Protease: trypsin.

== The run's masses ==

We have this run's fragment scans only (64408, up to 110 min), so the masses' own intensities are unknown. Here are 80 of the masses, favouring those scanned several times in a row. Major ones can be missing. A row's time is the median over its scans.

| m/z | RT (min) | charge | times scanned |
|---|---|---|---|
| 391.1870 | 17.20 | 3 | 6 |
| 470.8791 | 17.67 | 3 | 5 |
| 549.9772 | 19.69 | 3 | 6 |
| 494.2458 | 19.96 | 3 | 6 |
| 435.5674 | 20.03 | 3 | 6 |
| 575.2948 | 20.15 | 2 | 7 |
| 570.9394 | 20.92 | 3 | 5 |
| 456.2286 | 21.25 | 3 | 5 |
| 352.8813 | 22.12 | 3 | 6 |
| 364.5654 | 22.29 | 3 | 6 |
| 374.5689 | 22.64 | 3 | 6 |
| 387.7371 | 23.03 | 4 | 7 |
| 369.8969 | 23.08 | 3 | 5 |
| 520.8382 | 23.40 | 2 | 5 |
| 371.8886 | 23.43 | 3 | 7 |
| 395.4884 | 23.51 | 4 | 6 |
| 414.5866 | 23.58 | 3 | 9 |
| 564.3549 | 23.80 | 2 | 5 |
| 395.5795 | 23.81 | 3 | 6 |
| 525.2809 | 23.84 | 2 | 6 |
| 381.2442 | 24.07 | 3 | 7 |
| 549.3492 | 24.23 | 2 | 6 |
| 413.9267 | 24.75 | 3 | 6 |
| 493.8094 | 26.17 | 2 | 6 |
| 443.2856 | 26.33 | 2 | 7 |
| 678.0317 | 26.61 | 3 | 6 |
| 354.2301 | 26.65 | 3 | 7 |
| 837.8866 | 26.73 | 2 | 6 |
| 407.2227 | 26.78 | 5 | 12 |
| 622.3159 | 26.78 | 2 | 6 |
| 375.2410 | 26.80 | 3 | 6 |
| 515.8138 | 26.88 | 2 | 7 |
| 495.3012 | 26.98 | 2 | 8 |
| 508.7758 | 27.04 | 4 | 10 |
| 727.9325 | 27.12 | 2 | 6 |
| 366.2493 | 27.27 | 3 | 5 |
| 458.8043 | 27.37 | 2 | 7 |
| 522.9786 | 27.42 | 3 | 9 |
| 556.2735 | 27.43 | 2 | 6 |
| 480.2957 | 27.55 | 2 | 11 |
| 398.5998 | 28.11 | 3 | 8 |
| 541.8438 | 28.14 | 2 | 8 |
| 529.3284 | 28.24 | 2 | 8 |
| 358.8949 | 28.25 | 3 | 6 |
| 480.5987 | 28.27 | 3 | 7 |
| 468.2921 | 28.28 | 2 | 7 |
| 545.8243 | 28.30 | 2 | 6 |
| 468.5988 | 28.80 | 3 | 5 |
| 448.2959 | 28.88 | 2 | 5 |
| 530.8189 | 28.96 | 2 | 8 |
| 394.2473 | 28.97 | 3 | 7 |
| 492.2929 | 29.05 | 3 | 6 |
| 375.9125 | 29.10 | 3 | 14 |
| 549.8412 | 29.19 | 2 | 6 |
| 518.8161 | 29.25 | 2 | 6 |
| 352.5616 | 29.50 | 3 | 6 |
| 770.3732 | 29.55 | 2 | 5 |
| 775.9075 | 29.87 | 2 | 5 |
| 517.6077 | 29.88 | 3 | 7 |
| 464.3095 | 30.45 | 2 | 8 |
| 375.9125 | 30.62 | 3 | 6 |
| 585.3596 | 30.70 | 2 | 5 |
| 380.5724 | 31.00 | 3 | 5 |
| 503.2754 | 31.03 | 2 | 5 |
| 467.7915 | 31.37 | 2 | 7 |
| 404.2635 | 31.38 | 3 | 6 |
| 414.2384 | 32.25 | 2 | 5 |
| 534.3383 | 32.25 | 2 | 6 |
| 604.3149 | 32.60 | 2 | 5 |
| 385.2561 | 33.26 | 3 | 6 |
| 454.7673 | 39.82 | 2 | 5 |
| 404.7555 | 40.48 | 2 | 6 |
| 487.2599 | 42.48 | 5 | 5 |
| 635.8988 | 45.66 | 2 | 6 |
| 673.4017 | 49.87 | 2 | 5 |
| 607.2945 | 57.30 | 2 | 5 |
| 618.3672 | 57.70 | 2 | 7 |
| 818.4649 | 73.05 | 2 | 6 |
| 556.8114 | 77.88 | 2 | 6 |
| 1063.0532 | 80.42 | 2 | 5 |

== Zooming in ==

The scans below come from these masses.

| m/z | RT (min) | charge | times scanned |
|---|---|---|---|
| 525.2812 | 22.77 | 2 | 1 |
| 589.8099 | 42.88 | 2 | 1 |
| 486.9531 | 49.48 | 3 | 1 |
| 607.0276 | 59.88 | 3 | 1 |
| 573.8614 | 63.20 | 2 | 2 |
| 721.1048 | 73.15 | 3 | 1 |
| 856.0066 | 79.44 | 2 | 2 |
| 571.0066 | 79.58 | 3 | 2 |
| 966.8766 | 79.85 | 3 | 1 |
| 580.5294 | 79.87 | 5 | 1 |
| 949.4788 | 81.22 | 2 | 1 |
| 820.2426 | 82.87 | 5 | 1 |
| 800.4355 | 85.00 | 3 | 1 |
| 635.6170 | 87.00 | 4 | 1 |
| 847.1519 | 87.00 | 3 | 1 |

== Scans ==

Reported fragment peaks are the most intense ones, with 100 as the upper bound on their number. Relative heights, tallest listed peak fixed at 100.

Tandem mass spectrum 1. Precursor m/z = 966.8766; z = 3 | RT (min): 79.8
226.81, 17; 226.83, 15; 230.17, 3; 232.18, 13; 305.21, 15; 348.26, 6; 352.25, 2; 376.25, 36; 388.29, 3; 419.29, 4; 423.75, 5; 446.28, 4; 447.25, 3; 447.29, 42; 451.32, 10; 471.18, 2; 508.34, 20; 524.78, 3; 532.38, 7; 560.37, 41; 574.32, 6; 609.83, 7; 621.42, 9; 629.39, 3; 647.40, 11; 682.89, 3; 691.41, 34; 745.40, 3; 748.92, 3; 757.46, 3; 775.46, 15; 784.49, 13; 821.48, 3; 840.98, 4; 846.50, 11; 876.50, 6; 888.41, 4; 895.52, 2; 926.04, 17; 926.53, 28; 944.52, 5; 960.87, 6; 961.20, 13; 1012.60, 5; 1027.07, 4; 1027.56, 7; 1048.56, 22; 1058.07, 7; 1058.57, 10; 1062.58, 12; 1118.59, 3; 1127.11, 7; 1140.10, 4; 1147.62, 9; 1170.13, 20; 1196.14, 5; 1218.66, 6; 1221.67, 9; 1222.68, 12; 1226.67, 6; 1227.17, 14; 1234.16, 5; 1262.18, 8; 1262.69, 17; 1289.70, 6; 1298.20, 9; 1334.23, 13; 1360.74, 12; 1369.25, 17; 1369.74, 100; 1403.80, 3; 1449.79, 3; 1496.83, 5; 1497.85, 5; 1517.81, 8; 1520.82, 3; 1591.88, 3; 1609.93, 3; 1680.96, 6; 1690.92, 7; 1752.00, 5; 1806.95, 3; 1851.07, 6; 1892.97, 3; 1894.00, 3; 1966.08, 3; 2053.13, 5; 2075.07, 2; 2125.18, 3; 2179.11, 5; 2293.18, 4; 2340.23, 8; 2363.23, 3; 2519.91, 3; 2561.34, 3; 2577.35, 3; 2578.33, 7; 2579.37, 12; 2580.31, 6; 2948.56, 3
Candidate: (+304.21)-AAISQASDVAALDNVRVEYLGK(+304.21) (prob. 0.99)
Explained peaks: y1 = 451.32; y2 = 508.34; y3 = 621.42; y4 = 784.49; y6 = 1012.60; y9²⁺ = 691.41; y10 = 1496.83; y10²⁺ = 748.92; y11 = 1609.93; y12 = 1680.96; y12²⁺ = 840.98; y13 = 1752.00; y13²⁺ = 876.50; y14 = 1851.07; y14²⁺ = 926.04; y15 = 1966.08; y16 = 2053.13; y16²⁺ = 1027.07; y17²⁺ = 1062.58; y19²⁺ = 1170.13; y20²⁺ = 1226.67; y21²⁺ = 1262.18; b1 = 376.25; b2 = 447.29; b3 = 560.37; b4 = 647.40; b5 = 775.46; b6 = 846.50; b8 = 1048.56; b9 = 1147.62; b10 = 1218.66; b11 = 1289.70; b13 = 1517.81; b18²⁺ = 1058.07; b20²⁺ = 1196.14; y5-H2O = 895.52; y9-NH3²⁺ = 682.89; b4-H2O = 629.39; b5-H2O = 757.46; a1 = 348.26; a2 = 419.29; a3 = 532.38; parent-H2O³⁺ = 960.87; parent-NH3³⁺ = 961.20; cleaved tag = 305.21; y14²⁺ M+1 = 926.53; y16²⁺ M+1 = 1027.56; b18²⁺ M+1 = 1058.57; y20²⁺ M+1 = 1227.17; y21²⁺ M+1 = 1262.69

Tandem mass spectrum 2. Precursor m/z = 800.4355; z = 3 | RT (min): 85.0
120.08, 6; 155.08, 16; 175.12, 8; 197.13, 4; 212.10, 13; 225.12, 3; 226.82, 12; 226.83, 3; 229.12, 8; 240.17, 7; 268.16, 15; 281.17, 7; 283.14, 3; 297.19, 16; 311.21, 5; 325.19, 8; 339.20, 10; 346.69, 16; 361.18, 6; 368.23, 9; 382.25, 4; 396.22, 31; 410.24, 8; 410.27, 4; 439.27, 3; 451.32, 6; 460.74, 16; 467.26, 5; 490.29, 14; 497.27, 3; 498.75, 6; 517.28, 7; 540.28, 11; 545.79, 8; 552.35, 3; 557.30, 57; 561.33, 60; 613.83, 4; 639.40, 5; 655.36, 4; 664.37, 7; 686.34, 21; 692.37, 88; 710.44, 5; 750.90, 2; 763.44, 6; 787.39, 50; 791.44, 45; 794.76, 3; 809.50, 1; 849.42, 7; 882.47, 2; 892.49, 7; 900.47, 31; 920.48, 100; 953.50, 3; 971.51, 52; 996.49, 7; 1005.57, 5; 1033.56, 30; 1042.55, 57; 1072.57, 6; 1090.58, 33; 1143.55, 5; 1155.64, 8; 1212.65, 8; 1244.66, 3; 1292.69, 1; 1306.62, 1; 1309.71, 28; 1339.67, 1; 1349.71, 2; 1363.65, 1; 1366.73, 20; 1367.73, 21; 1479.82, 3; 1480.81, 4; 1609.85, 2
Candidate: (+304.21)-GQAMVEIGPGLAALTEPVGER (prob. 0.99)
Explained peaks: y1 = 175.12; y3 = 361.18; y5 = 557.30; y6 = 686.34; y7 = 787.39; y8 = 900.47; y9 = 971.51; y10 = 1042.55; y11 = 1155.64; y12 = 1212.65; y13 = 1309.71; y13²⁺ = 655.36; y14 = 1366.73; y15 = 1479.82; b2 = 490.29; b3 = 561.33; b4 = 692.37; b5 = 791.44; b6 = 920.48; b7 = 1033.56; b8 = 1090.58; b10 = 1244.66; y5-NH3 = 540.28; y8-H2O = 882.47; y9-H2O = 953.50; y14-NH3 = 1349.71; b8-H2O = 1072.57; a4 = 664.37; a5 = 763.44; a6 = 892.49; a7 = 1005.57; parent-NH3³⁺ = 794.76; internal-GP = 155.08; internal-PV = 197.13; internal-GPG = 212.10; internal-VE = 229.12; internal-IGP = 268.16; internal-IGPG = 325.19; internal-PGLA = 339.20; internal-PGLAA = 410.24; y14 M+1 = 1367.73; y15 M+1 = 1480.81

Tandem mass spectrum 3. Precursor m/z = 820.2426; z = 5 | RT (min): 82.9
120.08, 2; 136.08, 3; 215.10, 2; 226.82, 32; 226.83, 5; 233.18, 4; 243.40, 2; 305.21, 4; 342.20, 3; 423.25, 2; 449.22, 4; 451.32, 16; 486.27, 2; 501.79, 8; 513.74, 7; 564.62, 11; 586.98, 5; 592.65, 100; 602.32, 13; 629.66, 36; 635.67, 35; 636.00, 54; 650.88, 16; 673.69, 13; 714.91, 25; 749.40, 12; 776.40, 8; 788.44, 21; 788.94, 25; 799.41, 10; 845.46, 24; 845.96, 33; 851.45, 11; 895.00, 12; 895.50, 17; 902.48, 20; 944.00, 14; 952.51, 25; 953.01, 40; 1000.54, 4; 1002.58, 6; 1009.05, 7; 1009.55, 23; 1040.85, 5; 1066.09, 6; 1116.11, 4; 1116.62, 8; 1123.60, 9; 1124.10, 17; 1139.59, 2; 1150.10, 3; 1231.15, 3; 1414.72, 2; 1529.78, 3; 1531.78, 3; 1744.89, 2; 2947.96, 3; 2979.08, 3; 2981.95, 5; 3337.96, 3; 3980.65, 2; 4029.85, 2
Candidate: (+304.21)-ELEETIRPYNM(+15.99)GITLLDVNFQAARPPEEVK(+304.21) (prob. 0.90)
Explained peaks: y1 = 451.32; y6 = 1002.58; y6²⁺ = 501.79; y9²⁺ = 650.88; y10²⁺ = 714.91; y11²⁺ = 788.44; y12²⁺ = 845.46; y13²⁺ = 895.00; y14²⁺ = 952.51; y15²⁺ = 1009.05; y14-NH3²⁺ = 944.00; y15-NH3²⁺ = 1000.54; internal-LLD = 342.20; immonium F = 120.08; immonium Y = 136.08; cleaved tag = 305.21; y11²⁺ M+1 = 788.94; y12²⁺ M+1 = 845.96; y13²⁺ M+1 = 895.50; y14²⁺ M+1 = 953.01

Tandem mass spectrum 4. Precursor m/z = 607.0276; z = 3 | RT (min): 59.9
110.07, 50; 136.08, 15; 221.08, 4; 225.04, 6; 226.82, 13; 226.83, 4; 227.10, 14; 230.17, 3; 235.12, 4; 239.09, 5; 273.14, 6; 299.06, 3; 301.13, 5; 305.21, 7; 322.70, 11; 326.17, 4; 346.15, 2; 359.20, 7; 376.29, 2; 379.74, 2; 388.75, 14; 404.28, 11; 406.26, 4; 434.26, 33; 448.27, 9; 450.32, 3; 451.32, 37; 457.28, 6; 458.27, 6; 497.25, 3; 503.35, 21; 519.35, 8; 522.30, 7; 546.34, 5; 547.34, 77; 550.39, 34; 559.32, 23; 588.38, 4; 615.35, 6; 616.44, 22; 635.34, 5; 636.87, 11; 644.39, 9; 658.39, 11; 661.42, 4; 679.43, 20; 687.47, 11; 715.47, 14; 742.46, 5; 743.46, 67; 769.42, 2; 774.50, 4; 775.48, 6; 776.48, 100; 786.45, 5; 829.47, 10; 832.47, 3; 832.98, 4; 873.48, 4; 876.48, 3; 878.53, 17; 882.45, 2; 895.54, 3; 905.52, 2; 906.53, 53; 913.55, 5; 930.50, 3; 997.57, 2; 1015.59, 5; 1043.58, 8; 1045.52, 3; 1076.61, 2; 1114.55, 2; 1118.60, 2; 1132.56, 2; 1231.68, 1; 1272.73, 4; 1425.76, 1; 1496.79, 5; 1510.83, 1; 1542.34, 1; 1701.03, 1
Candidate: (+304.21)-EIPVYHPEVK(+304.21) (prob. 0.99)
Explained peaks: y1 = 451.32; y2 = 550.39; y3 = 679.43; y4 = 776.48; y4²⁺ = 388.75; y5 = 913.55; y5²⁺ = 457.28; y6 = 1076.61; y8 = 1272.73; y8²⁺ = 636.87; b1 = 434.26; b2 = 547.34; b3 = 644.39; b4 = 743.46; b5 = 906.53; b6 = 1043.58; b6²⁺ = 522.30; b8²⁺ = 635.34; y3-H2O = 661.42; y4-H2O²⁺ = 379.74; y5-H2O = 895.54; y5-H2O²⁺ = 448.27; a1 = 406.26; a2 = 519.35; a4 = 715.47; a5 = 878.53; a6 = 1015.59; internal-PE = 227.10; internal-HP = 235.12; internal-YH-CO = 273.14; internal-YH = 301.13; internal-PEV = 326.17; internal-PVYH = 497.25; immonium H = 110.07; immonium Y = 136.08; cleaved tag = 305.21

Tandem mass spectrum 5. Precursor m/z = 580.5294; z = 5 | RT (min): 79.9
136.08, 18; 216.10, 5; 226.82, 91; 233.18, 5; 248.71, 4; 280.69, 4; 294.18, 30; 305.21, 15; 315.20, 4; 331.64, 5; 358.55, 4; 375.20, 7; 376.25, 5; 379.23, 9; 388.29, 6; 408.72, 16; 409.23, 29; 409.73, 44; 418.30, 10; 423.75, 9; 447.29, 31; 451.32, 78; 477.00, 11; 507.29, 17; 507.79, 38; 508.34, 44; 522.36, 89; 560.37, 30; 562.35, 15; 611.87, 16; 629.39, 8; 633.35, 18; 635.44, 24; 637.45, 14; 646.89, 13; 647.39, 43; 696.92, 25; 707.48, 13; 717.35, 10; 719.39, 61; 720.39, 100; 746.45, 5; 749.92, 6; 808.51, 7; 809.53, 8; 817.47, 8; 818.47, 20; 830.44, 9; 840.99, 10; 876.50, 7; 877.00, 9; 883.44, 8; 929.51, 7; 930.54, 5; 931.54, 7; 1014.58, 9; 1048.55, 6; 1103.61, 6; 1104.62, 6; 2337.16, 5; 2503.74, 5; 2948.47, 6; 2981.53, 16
Same neutral mass as scan 1, at another charge and at about the same time. The peaks in common include scan 1's b1, b2, b3, b8, y1, y2, y12²⁺ and y13²⁺.
Candidate: (+304.21)-AAISQASDVAALDNVRVEYLGK(+304.21) (prob. 0.90)
Explained peaks: y1 = 451.32; y2 = 508.34; y12²⁺ = 840.99; y13²⁺ = 876.50; b1 = 376.25; b2 = 447.29; b3 = 560.37; b8 = 1048.55; b4-H2O = 629.39; immonium Y = 136.08; cleaved tag = 305.21; y13²⁺ M+1 = 877.00
Further peaks fit a co-eluting peptide: (+304.21)-K(+304.21)GDEIAAVVLQVDAER [z=4] - y3 = 375.20; y6 = 717.35; y7 = 830.44; y8 = 929.51

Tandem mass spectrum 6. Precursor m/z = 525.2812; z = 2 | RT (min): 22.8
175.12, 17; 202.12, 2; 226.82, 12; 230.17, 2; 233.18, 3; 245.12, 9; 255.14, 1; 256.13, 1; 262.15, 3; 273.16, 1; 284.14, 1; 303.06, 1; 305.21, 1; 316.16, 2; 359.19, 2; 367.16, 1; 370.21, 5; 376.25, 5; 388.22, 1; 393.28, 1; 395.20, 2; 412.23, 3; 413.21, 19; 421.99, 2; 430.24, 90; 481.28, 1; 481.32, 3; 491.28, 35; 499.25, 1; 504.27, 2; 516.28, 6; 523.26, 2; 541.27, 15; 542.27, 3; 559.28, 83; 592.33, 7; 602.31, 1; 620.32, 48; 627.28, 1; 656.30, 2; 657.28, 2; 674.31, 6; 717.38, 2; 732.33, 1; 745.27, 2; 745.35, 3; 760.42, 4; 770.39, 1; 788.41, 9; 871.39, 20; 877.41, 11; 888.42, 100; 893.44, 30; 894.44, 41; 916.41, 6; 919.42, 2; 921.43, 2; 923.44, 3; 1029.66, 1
Candidate: (+304.21)-ADEPASR (prob. 0.99)
Explained peaks: y1 = 175.12; y2 = 262.15; y4 = 430.24; y5 = 559.28; y6 = 674.31; b1 = 376.25; b2 = 491.28; b3 = 620.32; b4 = 717.38; b5 = 788.41; y2-NH3 = 245.12; y3-NH3 = 316.16; y4-H2O = 412.23; y4-NH3 = 413.21; y5-H2O = 541.27; y6-H2O = 656.30; y6-NH3 = 657.28; b3-H2O = 602.31; b5-H2O = 770.39; a3 = 592.33; a5 = 760.42; parent-H2O²⁺ = 516.28; internal-PAS = 256.13; cleaved tag = 305.21

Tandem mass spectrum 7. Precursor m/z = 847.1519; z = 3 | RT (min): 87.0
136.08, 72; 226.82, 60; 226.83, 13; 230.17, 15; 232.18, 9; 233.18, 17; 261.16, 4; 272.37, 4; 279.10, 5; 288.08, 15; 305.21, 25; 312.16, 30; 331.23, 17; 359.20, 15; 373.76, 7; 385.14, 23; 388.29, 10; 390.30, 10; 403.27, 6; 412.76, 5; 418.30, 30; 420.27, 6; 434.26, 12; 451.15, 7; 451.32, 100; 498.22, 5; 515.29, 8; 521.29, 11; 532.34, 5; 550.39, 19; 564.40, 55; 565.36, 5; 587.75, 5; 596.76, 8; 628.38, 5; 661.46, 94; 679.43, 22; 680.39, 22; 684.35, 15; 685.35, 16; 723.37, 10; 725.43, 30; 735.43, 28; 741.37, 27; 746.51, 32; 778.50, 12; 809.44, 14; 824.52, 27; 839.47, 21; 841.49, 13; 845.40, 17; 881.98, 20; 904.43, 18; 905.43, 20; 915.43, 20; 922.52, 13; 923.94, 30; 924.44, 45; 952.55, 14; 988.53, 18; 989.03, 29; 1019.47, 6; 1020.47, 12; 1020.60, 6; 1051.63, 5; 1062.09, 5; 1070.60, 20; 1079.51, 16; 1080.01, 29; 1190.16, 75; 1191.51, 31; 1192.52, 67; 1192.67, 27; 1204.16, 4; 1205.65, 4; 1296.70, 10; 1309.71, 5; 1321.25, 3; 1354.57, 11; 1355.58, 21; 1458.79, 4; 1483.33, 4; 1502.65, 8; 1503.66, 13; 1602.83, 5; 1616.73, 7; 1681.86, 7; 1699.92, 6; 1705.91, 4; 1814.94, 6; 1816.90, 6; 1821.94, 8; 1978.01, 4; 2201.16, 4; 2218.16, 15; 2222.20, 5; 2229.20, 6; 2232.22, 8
Candidate: (+304.21)-LFDEIK(+304.21)DYEVDLK(+304.21) (prob. 0.99)
Explained peaks: y1 = 451.32; y2 = 564.40; y3 = 679.43; y4 = 778.50; y6 = 1070.60; b1 = 418.30; b3 = 680.39; b4 = 809.44; b5 = 922.52; b7²⁺ = 735.43; b11²⁺ = 988.53; a1 = 390.30; immonium Y = 136.08; cleaved tag = 305.21; b11²⁺ M+1 = 989.03

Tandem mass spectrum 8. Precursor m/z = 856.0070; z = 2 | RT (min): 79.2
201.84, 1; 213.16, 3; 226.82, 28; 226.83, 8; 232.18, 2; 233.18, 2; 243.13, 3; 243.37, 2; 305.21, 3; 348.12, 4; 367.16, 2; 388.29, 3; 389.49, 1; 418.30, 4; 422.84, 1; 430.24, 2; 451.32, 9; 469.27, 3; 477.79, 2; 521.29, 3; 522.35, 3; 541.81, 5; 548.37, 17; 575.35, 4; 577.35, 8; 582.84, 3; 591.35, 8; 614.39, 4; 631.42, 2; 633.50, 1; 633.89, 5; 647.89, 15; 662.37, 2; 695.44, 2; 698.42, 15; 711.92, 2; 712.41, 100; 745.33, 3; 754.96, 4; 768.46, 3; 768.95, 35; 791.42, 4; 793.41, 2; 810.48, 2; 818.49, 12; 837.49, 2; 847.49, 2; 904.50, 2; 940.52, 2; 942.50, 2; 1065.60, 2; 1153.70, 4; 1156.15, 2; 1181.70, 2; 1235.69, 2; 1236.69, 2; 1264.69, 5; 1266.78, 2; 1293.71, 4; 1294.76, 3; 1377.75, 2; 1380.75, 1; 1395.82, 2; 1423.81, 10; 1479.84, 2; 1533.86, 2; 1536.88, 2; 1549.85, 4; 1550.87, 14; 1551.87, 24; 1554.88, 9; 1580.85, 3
Candidate: (+304.21)-IGRPPEQVLEIVG (prob. 0.99)
Explained peaks: y11 = 1236.69; y12 = 1293.71; b1 = 418.30; b3 = 631.42; b6²⁺ = 477.79; b7²⁺ = 541.81; b8 = 1181.70; b8²⁺ = 591.35; b9²⁺ = 647.89; b10 = 1423.81; b10²⁺ = 712.41; b11²⁺ = 768.95; b12²⁺ = 818.49; b3-NH3 = 614.39; b6-NH3²⁺ = 469.27; b7-NH3 = 1065.60; b8-NH3²⁺ = 582.84; a8 = 1153.70; a10 = 1395.82; parent-NH3²⁺ = 847.49; internal-VL = 213.16; internal-LE = 243.13; cleaved tag = 305.21

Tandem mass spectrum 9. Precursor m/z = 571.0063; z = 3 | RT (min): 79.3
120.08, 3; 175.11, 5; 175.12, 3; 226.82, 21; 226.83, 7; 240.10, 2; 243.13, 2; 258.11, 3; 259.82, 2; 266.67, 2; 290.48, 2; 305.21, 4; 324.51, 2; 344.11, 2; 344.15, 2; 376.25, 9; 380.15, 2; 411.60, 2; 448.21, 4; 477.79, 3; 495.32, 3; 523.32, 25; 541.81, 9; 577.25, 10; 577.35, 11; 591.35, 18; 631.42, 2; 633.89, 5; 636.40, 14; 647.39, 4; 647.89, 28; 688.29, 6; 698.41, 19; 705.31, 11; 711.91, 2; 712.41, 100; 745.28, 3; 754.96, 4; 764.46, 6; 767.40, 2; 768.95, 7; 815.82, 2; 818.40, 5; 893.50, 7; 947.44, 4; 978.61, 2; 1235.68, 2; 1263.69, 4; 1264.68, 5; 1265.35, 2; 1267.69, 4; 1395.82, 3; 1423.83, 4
Same neutral mass as scan 8, in a different charge state and at about the same time. Shared peaks include that scan's b3, b6²⁺, b7²⁺, b8²⁺, b9²⁺, b10, b10²⁺ and b11²⁺.
Candidate: (+304.21)-IGRPPEQVLEIVG (prob. 0.99)
Explained peaks: y2 = 175.11; b3 = 631.42; b6²⁺ = 477.79; b7²⁺ = 541.81; b8²⁺ = 591.35; b9²⁺ = 647.89; b10 = 1423.83; b10²⁺ = 712.41; b11²⁺ = 768.95; a10 = 1395.82; internal-EQ-H2O = 240.10; internal-LE = 243.13; internal-EQ = 258.11; cleaved tag = 305.21
Further peaks fit a co-eluting peptide: (+304.21)-AFLQELQEASDR [z=3] - y1 = 175.12; y4 = 448.21; b2 = 523.32; y5 = 577.25; b3 = 636.40; y6 = 705.31; b4 = 764.46; y7 = 818.40; b5 = 893.50; y8 = 947.44; b8 = 1263.69

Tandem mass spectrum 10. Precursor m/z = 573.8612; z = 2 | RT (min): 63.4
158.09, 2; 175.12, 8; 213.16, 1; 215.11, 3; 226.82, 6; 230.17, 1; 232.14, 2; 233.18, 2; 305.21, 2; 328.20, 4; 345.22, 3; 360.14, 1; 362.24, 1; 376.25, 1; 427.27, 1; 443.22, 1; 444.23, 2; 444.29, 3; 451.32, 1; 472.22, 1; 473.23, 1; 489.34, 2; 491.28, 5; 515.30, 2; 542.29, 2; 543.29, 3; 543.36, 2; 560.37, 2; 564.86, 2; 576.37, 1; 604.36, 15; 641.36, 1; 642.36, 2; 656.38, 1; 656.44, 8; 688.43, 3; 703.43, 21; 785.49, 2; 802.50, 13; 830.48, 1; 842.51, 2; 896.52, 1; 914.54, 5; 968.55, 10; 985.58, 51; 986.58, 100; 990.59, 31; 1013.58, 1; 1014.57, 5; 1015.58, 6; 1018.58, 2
Candidate: (+304.21)-GELVVLGR (prob. 0.99)
Explained peaks: y1 = 175.12; y2 = 232.14; y3 = 345.22; y4 = 444.29; y5 = 543.36; y6 = 656.44; y7 = 785.49; b1 = 362.24; b2 = 491.28; b3 = 604.36; b4 = 703.43; b5 = 802.50; y1-NH3 = 158.09; y2-NH3 = 215.11; y3-NH3 = 328.20; y4-NH3 = 427.27; a3 = 576.37; parent-H2O²⁺ = 564.86; cleaved tag = 305.21

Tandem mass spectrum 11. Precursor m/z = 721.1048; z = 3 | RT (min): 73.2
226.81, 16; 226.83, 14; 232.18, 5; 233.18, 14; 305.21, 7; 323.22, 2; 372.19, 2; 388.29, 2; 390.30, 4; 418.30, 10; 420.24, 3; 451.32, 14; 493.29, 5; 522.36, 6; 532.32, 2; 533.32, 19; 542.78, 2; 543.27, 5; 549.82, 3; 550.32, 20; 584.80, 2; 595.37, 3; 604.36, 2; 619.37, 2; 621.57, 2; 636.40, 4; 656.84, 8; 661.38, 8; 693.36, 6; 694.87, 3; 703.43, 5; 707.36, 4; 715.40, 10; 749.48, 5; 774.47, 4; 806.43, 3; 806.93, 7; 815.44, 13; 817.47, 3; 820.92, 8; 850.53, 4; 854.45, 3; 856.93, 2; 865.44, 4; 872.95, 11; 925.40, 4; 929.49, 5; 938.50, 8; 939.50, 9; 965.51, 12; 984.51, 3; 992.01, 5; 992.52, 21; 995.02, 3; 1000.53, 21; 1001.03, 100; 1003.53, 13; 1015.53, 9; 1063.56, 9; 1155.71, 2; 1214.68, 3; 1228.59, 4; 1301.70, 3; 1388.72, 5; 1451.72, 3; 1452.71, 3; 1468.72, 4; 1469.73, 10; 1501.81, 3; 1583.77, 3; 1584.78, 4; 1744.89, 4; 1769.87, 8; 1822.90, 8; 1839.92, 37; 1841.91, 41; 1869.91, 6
Candidate: unassigned

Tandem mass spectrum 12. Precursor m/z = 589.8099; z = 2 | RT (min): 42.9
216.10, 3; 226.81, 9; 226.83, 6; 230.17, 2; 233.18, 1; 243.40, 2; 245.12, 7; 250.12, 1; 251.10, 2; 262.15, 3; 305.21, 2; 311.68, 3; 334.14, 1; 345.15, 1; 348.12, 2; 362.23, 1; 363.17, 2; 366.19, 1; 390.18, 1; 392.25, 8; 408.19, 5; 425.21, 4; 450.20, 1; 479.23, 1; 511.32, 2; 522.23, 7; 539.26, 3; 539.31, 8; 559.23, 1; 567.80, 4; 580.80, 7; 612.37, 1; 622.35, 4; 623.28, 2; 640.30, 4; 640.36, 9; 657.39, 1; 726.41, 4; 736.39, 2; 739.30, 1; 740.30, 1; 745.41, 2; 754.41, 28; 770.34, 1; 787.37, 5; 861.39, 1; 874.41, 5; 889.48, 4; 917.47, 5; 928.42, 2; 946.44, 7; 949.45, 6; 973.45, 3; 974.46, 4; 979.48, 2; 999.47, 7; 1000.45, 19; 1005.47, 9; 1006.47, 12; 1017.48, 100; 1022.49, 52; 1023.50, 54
Candidate: (+304.21)-SFTNYSR (prob. 0.99)
Explained peaks: y2 = 262.15; y3 = 425.21; y4 = 539.26; y5 = 640.30; y6 = 787.37; b1 = 392.25; b2 = 539.31; b3 = 640.36; b4 = 754.41; b5 = 917.47; y2-NH3 = 245.12; y3-NH3 = 408.19; y4-NH3 = 522.23; y5-NH3 = 623.28; b3-H2O = 622.35; b4-H2O = 736.39; a2 = 511.32; a3 = 612.37; a4 = 726.41; a5 = 889.48; parent-H2O²⁺ = 580.80; internal-FTN-H2O = 345.15; internal-FTN = 363.17; cleaved tag = 305.21

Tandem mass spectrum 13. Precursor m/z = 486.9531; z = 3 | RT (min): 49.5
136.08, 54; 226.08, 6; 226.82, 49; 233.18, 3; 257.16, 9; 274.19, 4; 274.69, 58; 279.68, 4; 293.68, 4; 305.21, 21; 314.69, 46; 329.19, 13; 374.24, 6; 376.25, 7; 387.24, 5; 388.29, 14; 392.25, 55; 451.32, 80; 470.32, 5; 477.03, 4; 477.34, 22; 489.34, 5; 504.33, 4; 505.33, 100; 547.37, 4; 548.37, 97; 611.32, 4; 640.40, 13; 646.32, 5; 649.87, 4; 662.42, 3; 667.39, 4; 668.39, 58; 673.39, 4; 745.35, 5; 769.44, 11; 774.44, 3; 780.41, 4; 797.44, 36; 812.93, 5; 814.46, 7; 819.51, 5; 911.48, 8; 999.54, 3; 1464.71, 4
Candidate: (+304.21)-SIYENPK(+304.21) (prob. 0.99)
Explained peaks: y1 = 451.32; y2 = 548.37; y2²⁺ = 274.69; y3 = 662.42; b1 = 392.25; b2 = 505.33; b3 = 668.39; b4 = 797.44; b5 = 911.48; y4-NH3 = 774.44; a2 = 477.34; a3 = 640.40; a4 = 769.44; immonium Y = 136.08; cleaved tag = 305.21

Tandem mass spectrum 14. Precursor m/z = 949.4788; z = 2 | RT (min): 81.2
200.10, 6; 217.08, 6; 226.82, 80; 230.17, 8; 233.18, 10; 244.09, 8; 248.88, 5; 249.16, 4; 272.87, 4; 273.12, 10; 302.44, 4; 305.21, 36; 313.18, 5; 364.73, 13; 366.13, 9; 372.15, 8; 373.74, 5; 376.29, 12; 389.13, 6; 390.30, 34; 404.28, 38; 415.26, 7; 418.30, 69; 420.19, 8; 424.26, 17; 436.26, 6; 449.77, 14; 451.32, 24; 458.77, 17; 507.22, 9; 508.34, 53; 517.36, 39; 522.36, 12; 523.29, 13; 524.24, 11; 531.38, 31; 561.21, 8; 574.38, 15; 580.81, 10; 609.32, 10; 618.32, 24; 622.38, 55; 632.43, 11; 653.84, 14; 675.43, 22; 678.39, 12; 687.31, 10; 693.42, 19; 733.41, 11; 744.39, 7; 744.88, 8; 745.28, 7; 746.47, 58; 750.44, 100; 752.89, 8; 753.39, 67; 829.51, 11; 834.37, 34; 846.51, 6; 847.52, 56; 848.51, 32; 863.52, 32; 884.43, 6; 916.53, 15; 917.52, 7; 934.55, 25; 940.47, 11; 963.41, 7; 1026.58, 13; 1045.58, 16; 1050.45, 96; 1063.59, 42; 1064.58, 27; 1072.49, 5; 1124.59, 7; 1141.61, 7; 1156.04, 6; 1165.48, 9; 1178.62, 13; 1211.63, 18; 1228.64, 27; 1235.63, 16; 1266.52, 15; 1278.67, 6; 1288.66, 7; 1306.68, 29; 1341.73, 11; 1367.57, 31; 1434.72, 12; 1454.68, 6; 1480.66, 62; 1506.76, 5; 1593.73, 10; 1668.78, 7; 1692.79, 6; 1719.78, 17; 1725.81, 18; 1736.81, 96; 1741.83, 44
Candidate: (+304.21)-ILTTDSEFYSFDR (prob. 0.99)
Explained peaks: y4 = 524.24; y5 = 687.31; y6 = 834.37; y7 = 963.41; y8 = 1050.45; y9 = 1165.48; y10 = 1266.52; y11 = 1367.57; y12 = 1480.66; b1 = 418.30; b2 = 531.38; b3 = 632.43; b5 = 848.51; b7 = 1064.58; b8 = 1211.63; y2-NH3 = 273.12; y3-NH3 = 420.19; y4-NH3 = 507.22; b6-H2O = 917.52; a1 = 390.30; parent-H2O²⁺ = 940.47; cleaved tag = 305.21

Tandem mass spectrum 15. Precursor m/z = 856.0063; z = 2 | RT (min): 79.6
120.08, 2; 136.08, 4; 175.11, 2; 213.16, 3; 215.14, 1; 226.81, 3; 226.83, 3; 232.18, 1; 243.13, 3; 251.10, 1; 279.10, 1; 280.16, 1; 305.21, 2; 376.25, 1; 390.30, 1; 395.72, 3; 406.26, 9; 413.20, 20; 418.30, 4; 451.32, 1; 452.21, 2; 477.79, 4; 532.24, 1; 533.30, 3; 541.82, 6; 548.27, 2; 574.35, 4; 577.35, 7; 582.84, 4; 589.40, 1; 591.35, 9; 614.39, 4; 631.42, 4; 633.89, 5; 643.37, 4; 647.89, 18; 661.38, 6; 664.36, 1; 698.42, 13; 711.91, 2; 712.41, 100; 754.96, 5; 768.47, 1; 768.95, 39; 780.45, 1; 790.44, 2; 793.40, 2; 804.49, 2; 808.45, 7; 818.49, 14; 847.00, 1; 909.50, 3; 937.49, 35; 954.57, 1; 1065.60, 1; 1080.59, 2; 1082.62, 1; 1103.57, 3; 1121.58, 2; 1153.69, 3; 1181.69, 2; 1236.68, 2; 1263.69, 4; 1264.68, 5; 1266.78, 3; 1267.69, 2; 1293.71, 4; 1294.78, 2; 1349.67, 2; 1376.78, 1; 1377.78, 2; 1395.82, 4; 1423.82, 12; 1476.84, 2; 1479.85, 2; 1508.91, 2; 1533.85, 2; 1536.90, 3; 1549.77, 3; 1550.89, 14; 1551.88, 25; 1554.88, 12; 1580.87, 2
Same neutral mass as scan 9, in a different charge state and at about the same time. The peaks in common include that scan's b6²⁺, b7²⁺, b8²⁺, b9²⁺, b10, b10²⁺, b11²⁺ and y2.
Candidate: (+304.21)-IGRPPEQVLEIVG (prob. 0.99)
Explained peaks: y2 = 175.11; y10 = 1080.59; y11 = 1236.68; y12 = 1293.71; b1 = 418.30; b3 = 631.42; b6 = 954.57; b6²⁺ = 477.79; b7 = 1082.62; b7²⁺ = 541.82; b8 = 1181.69; b8²⁺ = 591.35; b9 = 1294.78; b9²⁺ = 647.89; b10 = 1423.82; b10²⁺ = 712.41; b11 = 1536.90; b11²⁺ = 768.95; b12²⁺ = 818.49; b3-NH3 = 614.39; b7-NH3 = 1065.60; b7-NH3²⁺ = 533.30; b8-NH3²⁺ = 582.84; a1 = 390.30; a8 = 1153.69; a9 = 1266.78; a10 = 1395.82; a11 = 1508.91; parent-H2O²⁺ = 847.00; internal-VL = 213.16; internal-LE-CO = 215.14; internal-LE = 243.13; internal-PPEQ = 452.21; internal-PPEQVL = 664.36; cleaved tag = 305.21

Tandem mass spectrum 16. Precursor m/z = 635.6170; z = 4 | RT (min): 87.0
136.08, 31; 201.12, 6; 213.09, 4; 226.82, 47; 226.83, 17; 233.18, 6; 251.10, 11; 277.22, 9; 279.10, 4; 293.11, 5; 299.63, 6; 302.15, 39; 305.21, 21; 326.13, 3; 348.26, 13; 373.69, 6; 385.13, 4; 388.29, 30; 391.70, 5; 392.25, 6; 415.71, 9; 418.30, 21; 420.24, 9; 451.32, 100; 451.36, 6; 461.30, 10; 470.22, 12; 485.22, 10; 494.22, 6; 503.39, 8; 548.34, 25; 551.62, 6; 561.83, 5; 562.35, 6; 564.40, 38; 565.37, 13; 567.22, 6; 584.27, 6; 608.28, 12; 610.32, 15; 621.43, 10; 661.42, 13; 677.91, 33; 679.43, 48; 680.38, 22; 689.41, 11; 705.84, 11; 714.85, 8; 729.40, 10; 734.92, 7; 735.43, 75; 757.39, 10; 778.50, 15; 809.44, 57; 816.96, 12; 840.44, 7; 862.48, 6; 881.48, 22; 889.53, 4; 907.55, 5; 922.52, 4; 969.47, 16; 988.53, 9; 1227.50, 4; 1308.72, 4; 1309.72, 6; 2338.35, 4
Same neutral mass as scan 7, in a different charge state and at about the same time. Shared peaks include that scan's b4, b5, b7²⁺, b11²⁺, y1, y2, y3 and y4.
Candidate: (+304.21)-LFDEIK(+304.21)DYEVDLK(+304.21) (prob. 0.99)
Explained peaks: y1 = 451.32; y2 = 564.40; y3 = 679.43; y4 = 778.50; b1 = 418.30; b2 = 565.37; b4 = 809.44; b5 = 922.52; b6²⁺ = 677.91; b7²⁺ = 735.43; b8²⁺ = 816.96; b9²⁺ = 881.48; b11²⁺ = 988.53; y3-H2O = 661.42; y5-H2O = 889.53; internal-DY-CO = 251.10; internal-DY = 279.10; internal-YE = 293.11; internal-K(+304.21)D = 548.34; internal-K(+304.21)DYE = 840.44; immonium Y = 136.08; cleaved tag = 305.21

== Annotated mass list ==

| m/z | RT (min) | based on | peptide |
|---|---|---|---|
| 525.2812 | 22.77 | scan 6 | (+304.21)-ADEPASR |
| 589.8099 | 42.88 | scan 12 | (+304.21)-SFTNYSR |
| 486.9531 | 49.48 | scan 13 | (+304.21)-SIYENPK(+304.21) |
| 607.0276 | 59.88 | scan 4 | (+304.21)-EIPVYHPEVK(+304.21) |
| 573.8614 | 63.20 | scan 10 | (+304.21)-GELVVLGR |
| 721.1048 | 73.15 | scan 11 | unknown |
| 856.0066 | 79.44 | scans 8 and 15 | (+304.21)-IGRPPEQVLEIVG |
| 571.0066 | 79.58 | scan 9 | (+304.21)-IGRPPEQVLEIVG |
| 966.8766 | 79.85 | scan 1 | (+304.21)-AAISQASDVAALDNVRVEYLGK(+304.21) |
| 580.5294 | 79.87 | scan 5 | (+304.21)-AAISQASDVAALDNVRVEYLGK(+304.21) |
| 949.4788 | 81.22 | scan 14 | (+304.21)-ILTTDSEFYSFDR |
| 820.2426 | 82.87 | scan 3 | (+304.21)-ELEETIRPYNM(+15.99)GITLLDVNFQAARPPEEVK(+304.21) |
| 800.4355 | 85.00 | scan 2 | (+304.21)-GQAMVEIGPGLAALTEPVGER |
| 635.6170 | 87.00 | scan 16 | (+304.21)-LFDEIK(+304.21)DYEVDLK(+304.21) |
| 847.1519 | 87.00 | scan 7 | (+304.21)-LFDEIK(+304.21)DYEVDLK(+304.21) |